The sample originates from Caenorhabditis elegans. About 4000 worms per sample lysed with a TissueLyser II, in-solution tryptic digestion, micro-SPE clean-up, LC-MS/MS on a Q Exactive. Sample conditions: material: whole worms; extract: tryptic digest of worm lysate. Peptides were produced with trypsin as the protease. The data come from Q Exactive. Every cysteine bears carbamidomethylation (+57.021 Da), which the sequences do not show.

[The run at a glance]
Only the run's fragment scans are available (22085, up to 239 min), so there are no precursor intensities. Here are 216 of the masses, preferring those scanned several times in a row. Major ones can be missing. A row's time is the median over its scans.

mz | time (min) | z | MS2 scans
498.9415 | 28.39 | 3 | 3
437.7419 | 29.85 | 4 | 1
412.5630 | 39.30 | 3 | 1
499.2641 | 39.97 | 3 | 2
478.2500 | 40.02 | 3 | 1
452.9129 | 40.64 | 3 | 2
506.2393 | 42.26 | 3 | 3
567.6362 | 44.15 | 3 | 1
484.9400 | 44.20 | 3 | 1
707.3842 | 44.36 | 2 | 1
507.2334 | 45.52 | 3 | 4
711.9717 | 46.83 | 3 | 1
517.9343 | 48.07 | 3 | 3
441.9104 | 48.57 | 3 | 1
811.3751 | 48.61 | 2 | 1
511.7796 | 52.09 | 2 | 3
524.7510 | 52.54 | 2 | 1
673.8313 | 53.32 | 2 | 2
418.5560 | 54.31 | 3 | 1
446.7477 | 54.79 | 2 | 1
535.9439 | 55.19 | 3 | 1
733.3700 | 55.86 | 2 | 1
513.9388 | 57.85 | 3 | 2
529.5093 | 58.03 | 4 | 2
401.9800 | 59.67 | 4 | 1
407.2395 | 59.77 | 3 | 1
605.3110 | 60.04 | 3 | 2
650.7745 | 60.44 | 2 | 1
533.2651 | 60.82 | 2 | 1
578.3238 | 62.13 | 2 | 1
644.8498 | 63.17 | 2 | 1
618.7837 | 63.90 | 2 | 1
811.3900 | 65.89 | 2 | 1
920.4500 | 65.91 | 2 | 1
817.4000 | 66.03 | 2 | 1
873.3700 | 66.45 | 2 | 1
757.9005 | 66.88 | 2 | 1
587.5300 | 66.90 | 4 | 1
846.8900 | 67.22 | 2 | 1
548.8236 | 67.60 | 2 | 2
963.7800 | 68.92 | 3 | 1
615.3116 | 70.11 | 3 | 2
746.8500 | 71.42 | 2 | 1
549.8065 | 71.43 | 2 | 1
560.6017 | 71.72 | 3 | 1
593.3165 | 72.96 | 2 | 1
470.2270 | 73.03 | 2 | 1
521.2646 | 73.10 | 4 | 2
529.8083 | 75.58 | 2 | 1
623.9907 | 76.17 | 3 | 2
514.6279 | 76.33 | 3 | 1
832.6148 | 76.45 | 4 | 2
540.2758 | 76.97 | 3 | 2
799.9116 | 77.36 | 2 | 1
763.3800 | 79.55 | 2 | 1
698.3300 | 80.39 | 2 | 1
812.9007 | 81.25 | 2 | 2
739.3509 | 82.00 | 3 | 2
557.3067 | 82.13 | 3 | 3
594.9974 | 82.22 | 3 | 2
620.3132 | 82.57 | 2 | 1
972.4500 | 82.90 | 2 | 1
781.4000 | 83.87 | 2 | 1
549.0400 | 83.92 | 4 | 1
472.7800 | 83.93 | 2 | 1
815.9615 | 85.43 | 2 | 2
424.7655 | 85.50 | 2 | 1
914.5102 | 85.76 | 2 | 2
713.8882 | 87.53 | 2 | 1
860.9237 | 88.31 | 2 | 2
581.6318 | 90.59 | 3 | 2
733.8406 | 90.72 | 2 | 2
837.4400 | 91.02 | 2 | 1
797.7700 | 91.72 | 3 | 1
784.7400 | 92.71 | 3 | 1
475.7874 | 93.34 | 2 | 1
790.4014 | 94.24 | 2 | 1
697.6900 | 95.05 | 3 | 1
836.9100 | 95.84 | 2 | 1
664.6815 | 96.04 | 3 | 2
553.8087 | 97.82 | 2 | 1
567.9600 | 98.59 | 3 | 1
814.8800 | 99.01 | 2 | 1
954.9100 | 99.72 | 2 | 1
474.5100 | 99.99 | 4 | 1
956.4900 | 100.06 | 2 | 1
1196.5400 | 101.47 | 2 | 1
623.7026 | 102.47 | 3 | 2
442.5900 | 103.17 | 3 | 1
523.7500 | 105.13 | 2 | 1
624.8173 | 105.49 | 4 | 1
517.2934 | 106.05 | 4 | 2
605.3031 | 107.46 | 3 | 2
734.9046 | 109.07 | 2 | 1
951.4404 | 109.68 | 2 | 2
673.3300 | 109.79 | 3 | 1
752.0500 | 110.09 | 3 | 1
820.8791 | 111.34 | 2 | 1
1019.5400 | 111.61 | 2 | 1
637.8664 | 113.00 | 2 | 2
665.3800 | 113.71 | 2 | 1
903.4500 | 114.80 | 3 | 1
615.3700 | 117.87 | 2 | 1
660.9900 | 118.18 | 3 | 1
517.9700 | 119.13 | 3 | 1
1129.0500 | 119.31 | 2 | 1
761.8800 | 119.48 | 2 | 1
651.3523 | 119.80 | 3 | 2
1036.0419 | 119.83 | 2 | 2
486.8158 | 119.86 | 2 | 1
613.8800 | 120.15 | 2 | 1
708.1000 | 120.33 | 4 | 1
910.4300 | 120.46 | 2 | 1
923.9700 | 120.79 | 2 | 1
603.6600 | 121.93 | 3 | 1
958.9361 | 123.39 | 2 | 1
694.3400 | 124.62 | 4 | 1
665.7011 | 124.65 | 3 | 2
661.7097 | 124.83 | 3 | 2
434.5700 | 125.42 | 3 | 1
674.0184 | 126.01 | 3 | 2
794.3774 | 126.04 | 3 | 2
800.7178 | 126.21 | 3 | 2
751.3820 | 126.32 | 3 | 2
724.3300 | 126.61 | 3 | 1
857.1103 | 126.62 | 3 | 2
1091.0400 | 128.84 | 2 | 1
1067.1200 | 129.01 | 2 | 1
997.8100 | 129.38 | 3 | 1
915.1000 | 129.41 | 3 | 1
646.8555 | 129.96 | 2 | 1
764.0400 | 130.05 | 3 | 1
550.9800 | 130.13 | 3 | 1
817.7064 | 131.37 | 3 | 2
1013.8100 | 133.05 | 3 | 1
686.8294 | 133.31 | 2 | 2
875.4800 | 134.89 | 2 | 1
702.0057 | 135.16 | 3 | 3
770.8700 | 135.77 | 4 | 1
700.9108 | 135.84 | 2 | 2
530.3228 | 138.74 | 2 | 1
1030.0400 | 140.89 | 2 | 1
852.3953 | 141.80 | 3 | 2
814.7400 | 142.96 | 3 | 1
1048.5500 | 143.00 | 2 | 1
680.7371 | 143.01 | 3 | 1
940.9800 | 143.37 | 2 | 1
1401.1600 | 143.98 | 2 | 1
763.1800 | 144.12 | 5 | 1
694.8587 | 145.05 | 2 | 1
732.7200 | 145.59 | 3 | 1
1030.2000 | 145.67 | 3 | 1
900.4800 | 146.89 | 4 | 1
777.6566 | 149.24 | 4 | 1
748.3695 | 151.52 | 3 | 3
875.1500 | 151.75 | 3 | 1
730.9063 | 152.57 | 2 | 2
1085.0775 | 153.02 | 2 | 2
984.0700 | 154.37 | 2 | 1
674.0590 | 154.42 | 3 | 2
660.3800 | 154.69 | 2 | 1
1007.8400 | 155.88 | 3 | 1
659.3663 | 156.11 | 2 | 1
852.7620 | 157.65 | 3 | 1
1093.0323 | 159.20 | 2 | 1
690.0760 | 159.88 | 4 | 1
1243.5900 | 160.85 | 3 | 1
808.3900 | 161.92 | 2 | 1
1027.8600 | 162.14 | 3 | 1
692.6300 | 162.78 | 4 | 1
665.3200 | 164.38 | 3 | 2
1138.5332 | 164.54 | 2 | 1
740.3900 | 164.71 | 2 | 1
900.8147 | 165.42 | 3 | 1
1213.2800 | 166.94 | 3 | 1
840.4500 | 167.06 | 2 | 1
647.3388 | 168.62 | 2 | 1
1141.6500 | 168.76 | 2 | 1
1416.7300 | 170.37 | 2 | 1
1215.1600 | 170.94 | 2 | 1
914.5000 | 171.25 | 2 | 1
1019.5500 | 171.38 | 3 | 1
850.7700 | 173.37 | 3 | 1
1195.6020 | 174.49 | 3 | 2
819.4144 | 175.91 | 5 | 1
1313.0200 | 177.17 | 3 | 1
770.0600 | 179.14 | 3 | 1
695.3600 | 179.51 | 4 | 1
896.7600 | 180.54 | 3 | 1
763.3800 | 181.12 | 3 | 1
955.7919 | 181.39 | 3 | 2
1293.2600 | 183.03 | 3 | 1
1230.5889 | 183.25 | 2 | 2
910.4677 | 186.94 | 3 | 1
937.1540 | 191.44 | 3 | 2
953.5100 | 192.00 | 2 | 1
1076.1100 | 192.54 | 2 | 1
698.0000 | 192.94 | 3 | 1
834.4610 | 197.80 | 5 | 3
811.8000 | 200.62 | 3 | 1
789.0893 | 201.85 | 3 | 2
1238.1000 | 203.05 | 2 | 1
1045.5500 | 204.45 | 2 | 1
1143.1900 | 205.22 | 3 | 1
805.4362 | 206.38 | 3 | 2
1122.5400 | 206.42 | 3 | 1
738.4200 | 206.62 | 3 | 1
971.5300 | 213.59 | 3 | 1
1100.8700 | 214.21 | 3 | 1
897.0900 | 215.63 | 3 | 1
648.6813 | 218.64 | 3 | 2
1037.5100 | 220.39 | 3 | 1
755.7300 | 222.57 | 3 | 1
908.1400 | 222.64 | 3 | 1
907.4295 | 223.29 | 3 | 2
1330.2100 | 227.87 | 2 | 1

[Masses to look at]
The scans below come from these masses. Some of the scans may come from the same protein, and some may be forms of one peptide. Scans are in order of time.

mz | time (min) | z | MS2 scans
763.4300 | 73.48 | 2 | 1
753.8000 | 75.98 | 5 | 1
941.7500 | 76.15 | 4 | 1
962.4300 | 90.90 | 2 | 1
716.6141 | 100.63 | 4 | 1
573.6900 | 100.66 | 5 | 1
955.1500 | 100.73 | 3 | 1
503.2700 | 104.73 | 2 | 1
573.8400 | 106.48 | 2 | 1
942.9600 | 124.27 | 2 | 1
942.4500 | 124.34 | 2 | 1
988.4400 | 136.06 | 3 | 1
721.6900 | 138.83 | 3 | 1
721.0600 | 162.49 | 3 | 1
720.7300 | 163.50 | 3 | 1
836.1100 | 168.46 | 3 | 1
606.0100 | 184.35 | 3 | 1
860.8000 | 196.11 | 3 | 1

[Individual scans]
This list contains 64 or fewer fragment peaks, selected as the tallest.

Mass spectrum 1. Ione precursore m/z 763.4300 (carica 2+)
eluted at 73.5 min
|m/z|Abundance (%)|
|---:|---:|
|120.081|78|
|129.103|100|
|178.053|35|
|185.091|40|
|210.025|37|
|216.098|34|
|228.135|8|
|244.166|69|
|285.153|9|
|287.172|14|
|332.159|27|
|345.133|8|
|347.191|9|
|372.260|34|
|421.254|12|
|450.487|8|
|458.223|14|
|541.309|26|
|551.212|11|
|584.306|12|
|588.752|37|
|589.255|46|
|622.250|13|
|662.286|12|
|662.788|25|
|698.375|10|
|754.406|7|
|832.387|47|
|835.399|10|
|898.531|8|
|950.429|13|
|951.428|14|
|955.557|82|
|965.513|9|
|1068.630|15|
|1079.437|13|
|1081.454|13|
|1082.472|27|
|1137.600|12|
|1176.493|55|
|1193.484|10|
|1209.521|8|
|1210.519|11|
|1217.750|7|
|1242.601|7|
Matched peaks: y2 at 244.166 | y3 at 372.260 | y8++ at 421.254 | y9 at 898.531 | y10 at 955.557 | y11 at 1068.630 | b4 at 458.223 | y1-H2O at 129.103 | y14-NH3++ at 698.375 | b12-NH3 at 1137.600 | internal LGG at 228.135
Best match: LTDQLGGDLAAVKPK
Certainty: 90%
From: Adenylyl cyclase-associated protein (cas-1, H2L023)
Probable second peptide in the scan: SAGVQMDNNADVFR/2 at m/z 762.35, with b3 at 216.098 | y7 at 835.399 | y8 at 950.429 | y10 at 1209.521

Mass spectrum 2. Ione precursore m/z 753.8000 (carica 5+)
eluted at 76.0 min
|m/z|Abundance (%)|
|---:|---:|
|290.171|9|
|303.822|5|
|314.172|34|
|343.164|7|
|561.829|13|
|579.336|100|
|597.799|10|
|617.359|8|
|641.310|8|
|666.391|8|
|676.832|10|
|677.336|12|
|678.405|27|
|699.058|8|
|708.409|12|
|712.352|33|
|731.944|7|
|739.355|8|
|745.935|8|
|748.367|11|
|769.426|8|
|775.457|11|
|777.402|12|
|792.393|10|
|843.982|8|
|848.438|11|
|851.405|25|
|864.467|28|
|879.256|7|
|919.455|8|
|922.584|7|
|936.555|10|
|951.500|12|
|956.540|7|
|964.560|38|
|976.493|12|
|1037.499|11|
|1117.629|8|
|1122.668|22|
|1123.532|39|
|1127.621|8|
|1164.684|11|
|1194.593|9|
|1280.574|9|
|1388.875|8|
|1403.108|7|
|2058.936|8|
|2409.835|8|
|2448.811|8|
Matched peaks: y5 at 579.336 | y5++ at 290.171 | y6 at 678.405 | y8 at 864.467 | y9 at 951.500 | y12 at 1194.593 | y12++ at 597.799 | y13++ at 641.310 | y14++ at 676.832 | y15++ at 712.352 | b3 at 314.172 | b20++ at 964.560 | y16-NH3++ at 739.355 | internal PSAS at 343.164 | y14++ isotope at 677.336
Best match: LEAIAGQKPALAPKPTNLGGPSASAAASAGDSGEVPAHVR picked at isotope +1
Certainty: 85%
Close rivals: anything else - 15%
From: Adenylyl cyclase-associated protein (cas-1, H2L023)

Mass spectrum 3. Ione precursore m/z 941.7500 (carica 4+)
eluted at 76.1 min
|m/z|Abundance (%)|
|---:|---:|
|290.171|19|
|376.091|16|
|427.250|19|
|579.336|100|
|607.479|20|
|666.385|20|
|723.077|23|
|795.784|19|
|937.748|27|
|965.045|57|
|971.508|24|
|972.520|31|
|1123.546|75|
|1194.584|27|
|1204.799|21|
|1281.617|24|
Matched peaks: y5 at 579.336 | y5++ at 290.171 | y11 at 1123.546 | y12 at 1194.584 | y13 at 1281.617 | b4 at 427.250
Best match: LEAIAGQKPALAPKPTNLGGPSASAAASAGDSGEVPAHVR
Certainty: 60%
Close rivals: anything else - 40%
From: Adenylyl cyclase-associated protein (cas-1, H2L023), if the peptide is right

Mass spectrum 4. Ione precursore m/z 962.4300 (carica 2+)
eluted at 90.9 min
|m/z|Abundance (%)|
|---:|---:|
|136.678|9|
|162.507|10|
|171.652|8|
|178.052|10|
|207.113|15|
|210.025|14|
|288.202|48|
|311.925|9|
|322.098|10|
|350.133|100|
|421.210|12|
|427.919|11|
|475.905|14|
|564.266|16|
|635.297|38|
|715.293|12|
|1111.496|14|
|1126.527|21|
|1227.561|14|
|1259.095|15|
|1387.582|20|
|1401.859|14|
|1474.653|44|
Matched peaks: y6 at 564.266 | y7 at 635.297 | y12 at 1126.527 | y13 at 1227.561 | y15 at 1474.653 | b3 at 350.133 | a2 at 207.113
Best match: SFDVSCTGSTFVAADSSGK picked at isotope +1
Certainty: 90%
From: WD_REPEATS_REGION domain-containing protein (CELE_Y39G10AR.9, Q95XR3)

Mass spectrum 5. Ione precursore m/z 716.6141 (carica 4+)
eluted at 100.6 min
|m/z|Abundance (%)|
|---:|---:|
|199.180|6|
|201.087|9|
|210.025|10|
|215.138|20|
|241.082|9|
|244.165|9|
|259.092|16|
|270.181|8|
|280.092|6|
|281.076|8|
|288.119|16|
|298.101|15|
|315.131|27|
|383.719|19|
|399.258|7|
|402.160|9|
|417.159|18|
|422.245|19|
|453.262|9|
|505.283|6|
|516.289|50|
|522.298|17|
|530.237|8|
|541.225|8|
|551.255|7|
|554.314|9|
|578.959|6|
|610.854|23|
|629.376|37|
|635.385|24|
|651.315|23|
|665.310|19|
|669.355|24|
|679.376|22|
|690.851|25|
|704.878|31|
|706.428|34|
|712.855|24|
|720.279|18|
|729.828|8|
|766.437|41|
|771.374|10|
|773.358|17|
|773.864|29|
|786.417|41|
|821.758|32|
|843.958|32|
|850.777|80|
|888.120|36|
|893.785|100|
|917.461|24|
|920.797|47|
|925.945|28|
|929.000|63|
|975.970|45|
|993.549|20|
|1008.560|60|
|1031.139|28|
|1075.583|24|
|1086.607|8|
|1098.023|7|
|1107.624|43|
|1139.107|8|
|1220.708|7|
Matched peaks: y4 at 516.289 | y5 at 629.376 | y6 at 766.437 | y6++ at 383.719 | y8 at 1008.560 | y9 at 1107.624 | y9++ at 554.314 | y10 at 1220.708 | y10++ at 610.854 | y11++ at 679.376 | y11+++ at 453.262 | y14++ at 843.958 | y16++ at 929.000 | y19++ at 1139.107 | b3 at 315.131 | b4 at 402.160 | b3-NH3 at 298.101 | b18-H2O++ at 975.970 | internal AES at 288.119
Best match: NAESNAEYKGLDVDHLVIEHINVQR
Certainty: 99%
From: Large ribosomal subunit protein uL22 (rpl-17, Q9BL19)

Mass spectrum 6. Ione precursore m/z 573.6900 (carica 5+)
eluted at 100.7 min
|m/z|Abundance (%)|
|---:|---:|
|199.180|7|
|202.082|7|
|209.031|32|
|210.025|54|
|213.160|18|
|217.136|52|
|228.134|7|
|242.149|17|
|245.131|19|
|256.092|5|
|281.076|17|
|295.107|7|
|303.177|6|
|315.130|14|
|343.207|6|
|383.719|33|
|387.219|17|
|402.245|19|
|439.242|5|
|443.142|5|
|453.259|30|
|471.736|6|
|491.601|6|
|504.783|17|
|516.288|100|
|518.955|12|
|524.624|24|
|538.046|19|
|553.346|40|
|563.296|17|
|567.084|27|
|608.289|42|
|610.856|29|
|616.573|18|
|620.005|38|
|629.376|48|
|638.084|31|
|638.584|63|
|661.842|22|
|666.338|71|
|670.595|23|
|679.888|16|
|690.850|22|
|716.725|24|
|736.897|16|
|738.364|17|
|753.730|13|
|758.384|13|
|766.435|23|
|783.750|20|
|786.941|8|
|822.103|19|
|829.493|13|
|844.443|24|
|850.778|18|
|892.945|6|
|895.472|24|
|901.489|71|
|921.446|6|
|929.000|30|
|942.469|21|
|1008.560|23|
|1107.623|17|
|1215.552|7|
Matched peaks: y2 at 303.177 | y3 at 402.245 | y4 at 516.288 | y5 at 629.376 | y6 at 766.435 | y6++ at 383.719 | y7 at 895.472 | y8 at 1008.560 | y8++ at 504.783 | y9 at 1107.623 | y10++ at 610.856 | y11+++ at 453.259 | y12++ at 736.897 | y12+++ at 491.601 | y13+++ at 524.624 | y16++ at 929.000 | y18+++ at 716.725 | b3 at 315.130 | y7-H2O++ at 439.242
Best match: NAESNAEYKGLDVDHLVIEHINVQR picked at isotope +1
Certainty: 45%
Close rivals: NAESN(+0.98)AEYKGLDVDHLVIEHINVQR - 45%; N(+0.98)AESNAEYKGLDVDHLVIEHINVQR - 10%
From: Large ribosomal subunit protein uL22 (rpl-17, Q9BL19)

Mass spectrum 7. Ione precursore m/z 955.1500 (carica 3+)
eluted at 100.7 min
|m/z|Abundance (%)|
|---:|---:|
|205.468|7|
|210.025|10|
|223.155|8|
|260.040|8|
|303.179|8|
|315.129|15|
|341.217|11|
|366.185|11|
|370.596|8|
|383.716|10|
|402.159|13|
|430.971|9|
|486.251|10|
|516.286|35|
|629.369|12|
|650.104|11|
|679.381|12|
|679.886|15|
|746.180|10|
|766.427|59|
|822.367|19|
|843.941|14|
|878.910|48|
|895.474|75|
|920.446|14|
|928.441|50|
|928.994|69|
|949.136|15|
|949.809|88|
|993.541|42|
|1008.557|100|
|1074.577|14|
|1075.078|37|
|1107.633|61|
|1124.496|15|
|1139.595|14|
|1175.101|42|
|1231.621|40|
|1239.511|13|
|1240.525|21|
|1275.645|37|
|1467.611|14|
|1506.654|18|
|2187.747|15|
Same neutral mass as scan 5, in a different charge state and at about the same time. Recurring here: that scan's y5, y6, y6++, y8, y9, y11++, y14++ and y16++.
Matched peaks: y2 at 303.179 | y4 at 516.286 | y5 at 629.369 | y6 at 766.427 | y6++ at 383.716 | y7 at 895.474 | y8 at 1008.557 | y9 at 1107.633 | y11++ at 679.381 | y14++ at 843.941 | y16++ at 928.994 | y18++ at 1074.577 | b3 at 315.129 | b4 at 402.159 | b14 at 1506.654 | b15++ at 822.367 | b16++ at 878.910 | b17++ at 928.441 | b22++ at 1231.621 | precursor-H2O+++ at 949.136 | y11++ isotope at 679.886
Best match: NAESNAEYKGLDVDHLVIEHINVQR
Certainty: 99%
From: Large ribosomal subunit protein uL22 (rpl-17, Q9BL19)

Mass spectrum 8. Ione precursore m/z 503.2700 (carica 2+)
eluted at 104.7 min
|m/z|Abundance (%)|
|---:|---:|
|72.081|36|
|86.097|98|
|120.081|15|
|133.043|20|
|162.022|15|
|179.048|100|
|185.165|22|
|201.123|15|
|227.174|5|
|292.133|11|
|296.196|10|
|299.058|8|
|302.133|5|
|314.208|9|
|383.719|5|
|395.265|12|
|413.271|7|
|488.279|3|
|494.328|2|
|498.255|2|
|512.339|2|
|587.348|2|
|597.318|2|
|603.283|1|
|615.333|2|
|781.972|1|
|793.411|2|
Matched peaks: y1 at 179.048 | y2 at 292.133 | b3 at 314.208 | b3-H2O at 296.196 | b4-H2O at 395.265 | b5-H2O at 494.328 | a2 at 185.165 | internal VT at 201.123 | internal VSD at 302.133 | imm. V at 72.081 | imm. L/I at 86.097 | imm. C(cam) at 133.043
Best match: LVTVVSDIC
Certainty: 99%
From: Adenylyl cyclase-associated protein (cas-1, H2L023)

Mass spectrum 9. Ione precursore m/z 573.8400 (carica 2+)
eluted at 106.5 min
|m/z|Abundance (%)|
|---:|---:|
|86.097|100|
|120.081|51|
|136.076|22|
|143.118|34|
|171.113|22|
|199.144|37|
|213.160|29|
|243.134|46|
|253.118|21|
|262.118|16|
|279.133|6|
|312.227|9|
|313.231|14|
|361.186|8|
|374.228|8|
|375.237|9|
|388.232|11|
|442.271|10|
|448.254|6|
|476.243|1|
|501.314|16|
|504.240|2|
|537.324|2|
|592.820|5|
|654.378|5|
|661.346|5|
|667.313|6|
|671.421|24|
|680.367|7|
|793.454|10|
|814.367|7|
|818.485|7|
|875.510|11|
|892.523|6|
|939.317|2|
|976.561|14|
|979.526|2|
Matched peaks: y4 at 388.232 | y5 at 501.314 | y7 at 671.421 | y8 at 818.485 | y9 at 875.510 | y10 at 976.561 | b2 at 171.113 | a2 at 143.118 | internal GFG at 262.118 | imm. L/I at 86.097 | imm. F at 120.081
Best match: AVTGFGIIGVGR
Certainty: 90%
From: WD_REPEATS_REGION domain-containing protein (CELE_Y39G10AR.9, Q95XR3)

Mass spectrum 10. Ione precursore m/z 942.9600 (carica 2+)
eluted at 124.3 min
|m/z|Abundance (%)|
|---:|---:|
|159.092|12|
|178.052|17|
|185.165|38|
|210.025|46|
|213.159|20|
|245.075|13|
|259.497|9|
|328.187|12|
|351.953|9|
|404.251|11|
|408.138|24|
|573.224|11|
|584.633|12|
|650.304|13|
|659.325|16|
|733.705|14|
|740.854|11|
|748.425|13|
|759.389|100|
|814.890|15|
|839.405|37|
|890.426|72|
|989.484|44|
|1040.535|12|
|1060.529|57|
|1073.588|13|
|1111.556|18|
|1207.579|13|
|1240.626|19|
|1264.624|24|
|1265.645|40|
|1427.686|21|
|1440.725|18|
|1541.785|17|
Matched peaks: y4 at 404.251 | y7 at 759.389 | y8 at 890.426 | y9 at 989.484 | y10 at 1060.529 | y11 at 1207.579 | y12 at 1264.624 | y13 at 1427.686 | b2 at 213.159 | b3 at 328.187 | a2 at 185.165 | internal DE at 245.075 | internal DEY at 408.138
Best match: LVDEYGFAVMPEEGSIK picked at isotope +1
Certainty: 99%
From: WD_REPEATS_REGION domain-containing protein (CELE_Y39G10AR.9, Q95XR3)

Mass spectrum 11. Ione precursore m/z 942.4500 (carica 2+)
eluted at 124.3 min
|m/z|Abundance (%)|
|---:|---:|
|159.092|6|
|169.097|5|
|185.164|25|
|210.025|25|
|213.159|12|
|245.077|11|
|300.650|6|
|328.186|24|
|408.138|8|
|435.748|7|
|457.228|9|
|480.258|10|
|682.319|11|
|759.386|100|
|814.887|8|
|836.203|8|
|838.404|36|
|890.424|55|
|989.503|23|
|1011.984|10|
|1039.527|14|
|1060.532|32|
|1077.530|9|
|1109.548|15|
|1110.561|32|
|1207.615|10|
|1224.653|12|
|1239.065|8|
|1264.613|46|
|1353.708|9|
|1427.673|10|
Matched peaks: y7 at 759.386 | y8 at 890.424 | y9 at 989.503 | y10 at 1060.532 | y12 at 1264.613 | y13 at 1427.673 | b2 at 213.159 | b3 at 328.186 | b4 at 457.228 | a2 at 185.164 | internal DE at 245.077 | internal DEY at 408.138
Best match: LVDEYGFAVMPEEGSIK
Certainty: 90%
From: WD_REPEATS_REGION domain-containing protein (CELE_Y39G10AR.9, Q95XR3)

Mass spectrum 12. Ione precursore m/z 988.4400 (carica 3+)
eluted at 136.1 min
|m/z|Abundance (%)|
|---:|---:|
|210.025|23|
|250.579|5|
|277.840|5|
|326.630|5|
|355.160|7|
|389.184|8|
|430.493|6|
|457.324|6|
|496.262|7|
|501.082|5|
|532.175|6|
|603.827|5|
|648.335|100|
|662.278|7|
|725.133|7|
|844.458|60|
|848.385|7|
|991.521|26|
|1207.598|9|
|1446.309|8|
Matched peaks: y5 at 648.335 | y7 at 844.458 | y8 at 991.521 | y8++ at 496.262 | y10 at 1207.598 | b6 at 662.278 | b8 at 848.385 | b5-NH3 at 532.175 | internal PEQ at 355.160
Best match: SSEMNISVQTNDDGDYSEFPVPEQFK
Certainty: 60%
Close rivals: anything else - 40%
From: Adenylyl cyclase-associated protein (cas-1, H2L023), if the peptide is right

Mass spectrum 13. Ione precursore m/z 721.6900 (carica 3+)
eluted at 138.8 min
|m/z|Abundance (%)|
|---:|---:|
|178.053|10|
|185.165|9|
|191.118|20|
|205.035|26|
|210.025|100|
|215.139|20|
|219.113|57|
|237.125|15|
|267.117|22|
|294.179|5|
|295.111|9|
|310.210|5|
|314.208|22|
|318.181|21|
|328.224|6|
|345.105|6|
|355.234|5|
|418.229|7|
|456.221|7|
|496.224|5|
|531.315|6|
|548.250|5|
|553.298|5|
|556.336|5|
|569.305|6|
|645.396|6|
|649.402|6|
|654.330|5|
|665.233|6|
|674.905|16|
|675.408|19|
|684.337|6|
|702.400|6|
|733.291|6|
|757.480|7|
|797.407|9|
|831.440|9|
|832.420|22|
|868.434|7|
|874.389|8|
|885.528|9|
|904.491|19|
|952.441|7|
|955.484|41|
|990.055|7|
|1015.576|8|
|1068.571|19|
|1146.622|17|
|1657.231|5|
Matched peaks: y4 at 456.221 | y5 at 569.305 | y6 at 684.337 | y9 at 955.484 | y10 at 1068.571 | b2 at 219.113 | b3 at 318.181 | a2 at 191.118
Best match: FAVICENNFLSAIDLHGDK
Certainty: 90%
From: WD_REPEATS_REGION domain-containing protein (CELE_Y39G10AR.9, Q95XR3)

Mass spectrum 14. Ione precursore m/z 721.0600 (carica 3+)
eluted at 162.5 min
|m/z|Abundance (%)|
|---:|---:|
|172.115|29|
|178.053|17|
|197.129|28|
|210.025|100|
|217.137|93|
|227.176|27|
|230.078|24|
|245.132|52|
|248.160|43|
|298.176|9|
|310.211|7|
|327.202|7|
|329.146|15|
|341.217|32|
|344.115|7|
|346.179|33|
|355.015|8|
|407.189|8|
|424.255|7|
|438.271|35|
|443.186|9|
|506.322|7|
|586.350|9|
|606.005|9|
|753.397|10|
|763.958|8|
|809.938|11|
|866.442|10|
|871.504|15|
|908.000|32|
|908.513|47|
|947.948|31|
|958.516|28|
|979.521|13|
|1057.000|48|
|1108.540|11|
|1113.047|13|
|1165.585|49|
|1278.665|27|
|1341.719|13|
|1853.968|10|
Matched peaks: y2 at 248.160 | y7 at 866.442 | y8 at 979.521 | y10 at 1165.585 | y11 at 1278.665 | y13++ at 753.397 | y14++ at 809.938 | y16++ at 908.000 | y17++ at 958.516 | b2 at 245.132 | b3 at 346.179 | a2 at 217.137 | internal PV at 197.129 | internal LL at 227.176 | internal TPV at 298.176 | internal PVI at 310.211 | internal VIN at 327.202 | internal INL at 341.217 | internal PVIN at 424.255
Best match: MLTPVINLLGEINNFKDTK picked at isotope +1
Certainty: 99%
From: Adenylyl cyclase-associated protein (cas-1, H2L023)

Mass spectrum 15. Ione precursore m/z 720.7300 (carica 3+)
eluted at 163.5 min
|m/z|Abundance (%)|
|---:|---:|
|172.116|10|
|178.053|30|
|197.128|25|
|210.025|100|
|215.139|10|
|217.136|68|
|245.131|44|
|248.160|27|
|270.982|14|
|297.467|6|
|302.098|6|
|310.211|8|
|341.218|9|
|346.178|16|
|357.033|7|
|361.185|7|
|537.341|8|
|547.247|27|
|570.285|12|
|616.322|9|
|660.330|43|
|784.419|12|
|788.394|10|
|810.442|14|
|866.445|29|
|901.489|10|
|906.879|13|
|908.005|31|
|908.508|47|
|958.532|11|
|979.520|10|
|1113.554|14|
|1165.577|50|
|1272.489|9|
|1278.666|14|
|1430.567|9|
Matched peaks: y2 at 248.160 | y7 at 866.445 | y8 at 979.520 | y10 at 1165.577 | y11 at 1278.666 | y16++ at 908.005 | y17++ at 958.532 | b2 at 245.131 | b3 at 346.178 | a2 at 217.136 | internal PVI at 310.211 | internal INL at 341.218 | internal PVINL at 537.341 | y16++ isotope at 908.508
Best match: MLTPVINLLGEINNFKDTK
Certainty: 90%
From: Adenylyl cyclase-associated protein (cas-1, H2L023)

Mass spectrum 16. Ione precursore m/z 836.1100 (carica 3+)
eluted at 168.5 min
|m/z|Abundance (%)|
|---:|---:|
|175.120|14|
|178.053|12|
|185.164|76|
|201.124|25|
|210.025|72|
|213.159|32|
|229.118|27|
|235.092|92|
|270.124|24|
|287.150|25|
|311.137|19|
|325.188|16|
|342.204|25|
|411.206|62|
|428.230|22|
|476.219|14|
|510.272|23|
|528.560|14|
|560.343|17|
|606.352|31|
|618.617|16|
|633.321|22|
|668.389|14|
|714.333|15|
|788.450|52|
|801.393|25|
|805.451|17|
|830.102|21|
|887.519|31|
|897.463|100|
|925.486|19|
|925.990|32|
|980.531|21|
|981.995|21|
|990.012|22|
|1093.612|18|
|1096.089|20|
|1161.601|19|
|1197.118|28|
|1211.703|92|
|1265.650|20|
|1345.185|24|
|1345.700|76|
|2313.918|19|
Matched peaks: y5 at 560.343 | y7 at 788.450 | y8 at 887.519 | y11 at 1211.703 | y11++ at 606.352 | y16++ at 925.486 | y17++ at 990.012 | y19++ at 1096.089 | b3 at 428.230 | b3-NH3 at 411.206 | b4-NH3 at 510.272 | b6-H2O at 801.393 | a2 at 287.150 | precursor-NH3+++ at 830.102 | internal PNI at 325.188 | internal IVE at 342.204 | y16++ isotope at 925.990
Best match: QWIVEYFVNDPNIVLDVADKK picked at isotope +1
Certainty: 90%
From: Adenylyl cyclase-associated protein (cas-1, H2L023)

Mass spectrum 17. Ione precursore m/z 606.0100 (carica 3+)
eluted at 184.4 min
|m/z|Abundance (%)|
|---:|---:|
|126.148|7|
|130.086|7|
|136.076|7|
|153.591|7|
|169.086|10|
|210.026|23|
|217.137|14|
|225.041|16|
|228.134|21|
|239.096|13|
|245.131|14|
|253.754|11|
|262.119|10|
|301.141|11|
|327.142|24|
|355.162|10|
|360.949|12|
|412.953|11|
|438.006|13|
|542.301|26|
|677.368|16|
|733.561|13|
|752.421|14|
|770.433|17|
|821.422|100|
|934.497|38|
Relative to scan 15, this peptide measures about 344.16 Da lighter. Shared peaks include scan 15's b2. Moved by the same mass: scan 15's y10 to 821.422 (y7 here), y11 to 934.497 (y8 here).
Matched peaks: y7 at 821.422 | y8 at 934.497 | b2 at 245.131 | b5 at 542.301 | y1-NH3 at 130.086 | a2 at 217.137 | internal IN at 228.134 | internal NF at 262.119
Best match: MLTPVINLLGEINNFK
Certainty: 90%
From: Adenylyl cyclase-associated protein (cas-1, H2L023)

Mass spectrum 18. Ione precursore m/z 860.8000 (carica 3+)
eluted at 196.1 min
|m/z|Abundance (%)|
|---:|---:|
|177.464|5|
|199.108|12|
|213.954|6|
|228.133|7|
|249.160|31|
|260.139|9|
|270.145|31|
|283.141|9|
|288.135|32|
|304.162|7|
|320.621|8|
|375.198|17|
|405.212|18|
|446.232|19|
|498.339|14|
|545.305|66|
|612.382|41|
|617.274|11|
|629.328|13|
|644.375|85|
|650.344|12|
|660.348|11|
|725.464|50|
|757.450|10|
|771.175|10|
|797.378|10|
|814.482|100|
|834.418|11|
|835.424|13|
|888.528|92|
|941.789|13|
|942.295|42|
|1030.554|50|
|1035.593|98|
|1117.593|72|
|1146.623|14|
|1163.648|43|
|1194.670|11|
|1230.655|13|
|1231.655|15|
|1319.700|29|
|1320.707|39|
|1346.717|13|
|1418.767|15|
Matched peaks: y4 at 498.339 | y5 at 612.382 | y6 at 725.464 | y7 at 888.528 | y8 at 1035.593 | y9 at 1163.648 | b2 at 199.108 | b3 at 270.145 | b6 at 629.328 | b10 at 1146.623 | y21-NH3++ at 1231.655 | internal KEF at 405.212
Best match: TPAPYVKEFIEAAQFYINPILR
Certainty: 99%
From: Adenylyl cyclase-associated protein (cas-1, H2L023)

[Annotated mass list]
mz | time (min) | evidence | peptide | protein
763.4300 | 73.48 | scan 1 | LTDQLGGDLAAVKPK | cas-1
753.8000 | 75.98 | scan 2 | LEAIAGQKPALAPKPTNLGGPSASAAASAGDSGEVPAHVR picked at isotope +1 | cas-1
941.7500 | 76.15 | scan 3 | LEAIAGQKPALAPKPTNLGGPSASAAASAGDSGEVPAHVR (uncertain) | cas-1, if the peptide is right
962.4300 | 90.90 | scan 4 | SFDVSCTGSTFVAADSSGK picked at isotope +1 | WD_REPEATS_REGION domain-containing protein (Q95XR3)
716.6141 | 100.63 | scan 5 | NAESNAEYKGLDVDHLVIEHINVQR | rpl-17
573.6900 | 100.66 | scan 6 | NAESNAEYKGLDVDHLVIEHINVQR picked at isotope +1 (uncertain) | rpl-17
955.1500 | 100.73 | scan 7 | NAESNAEYKGLDVDHLVIEHINVQR | rpl-17
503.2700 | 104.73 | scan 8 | LVTVVSDIC | cas-1
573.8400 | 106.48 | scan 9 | AVTGFGIIGVGR | WD_REPEATS_REGION domain-containing protein (Q95XR3)
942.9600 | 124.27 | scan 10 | LVDEYGFAVMPEEGSIK picked at isotope +1 | WD_REPEATS_REGION domain-containing protein (Q95XR3)
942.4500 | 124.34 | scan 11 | LVDEYGFAVMPEEGSIK | WD_REPEATS_REGION domain-containing protein (Q95XR3)
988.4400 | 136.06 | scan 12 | SSEMNISVQTNDDGDYSEFPVPEQFK (uncertain) | cas-1, if the peptide is right
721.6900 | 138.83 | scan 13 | FAVICENNFLSAIDLHGDK | WD_REPEATS_REGION domain-containing protein (Q95XR3)
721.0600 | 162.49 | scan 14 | MLTPVINLLGEINNFKDTK picked at isotope +1 | cas-1
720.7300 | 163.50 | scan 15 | MLTPVINLLGEINNFKDTK | cas-1
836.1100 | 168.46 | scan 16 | QWIVEYFVNDPNIVLDVADKK picked at isotope +1 | cas-1
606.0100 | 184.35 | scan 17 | MLTPVINLLGEINNFK | cas-1
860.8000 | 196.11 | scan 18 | TPAPYVKEFIEAAQFYINPILR | cas-1

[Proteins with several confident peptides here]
- Scans 1, 2, 8, 14, 15, 16, 17 and 18: 7 peptides of Adenylyl cyclase-associated protein (cas-1, H2L023). These scans cover residues 18-57, 73-87, 116-134, 161-182, 348-368 and 487-495 of its 495 residues. Scans 3 and 12 may belong here too.
- Scans 4, 9, 10, 11 and 13: 4 peptides of WD_REPEATS_REGION domain-containing protein (CELE_Y39G10AR.9, Q95XR3). These scans cover residues 74-90, 134-152, 215-226 and 270-288 of its 419 residues.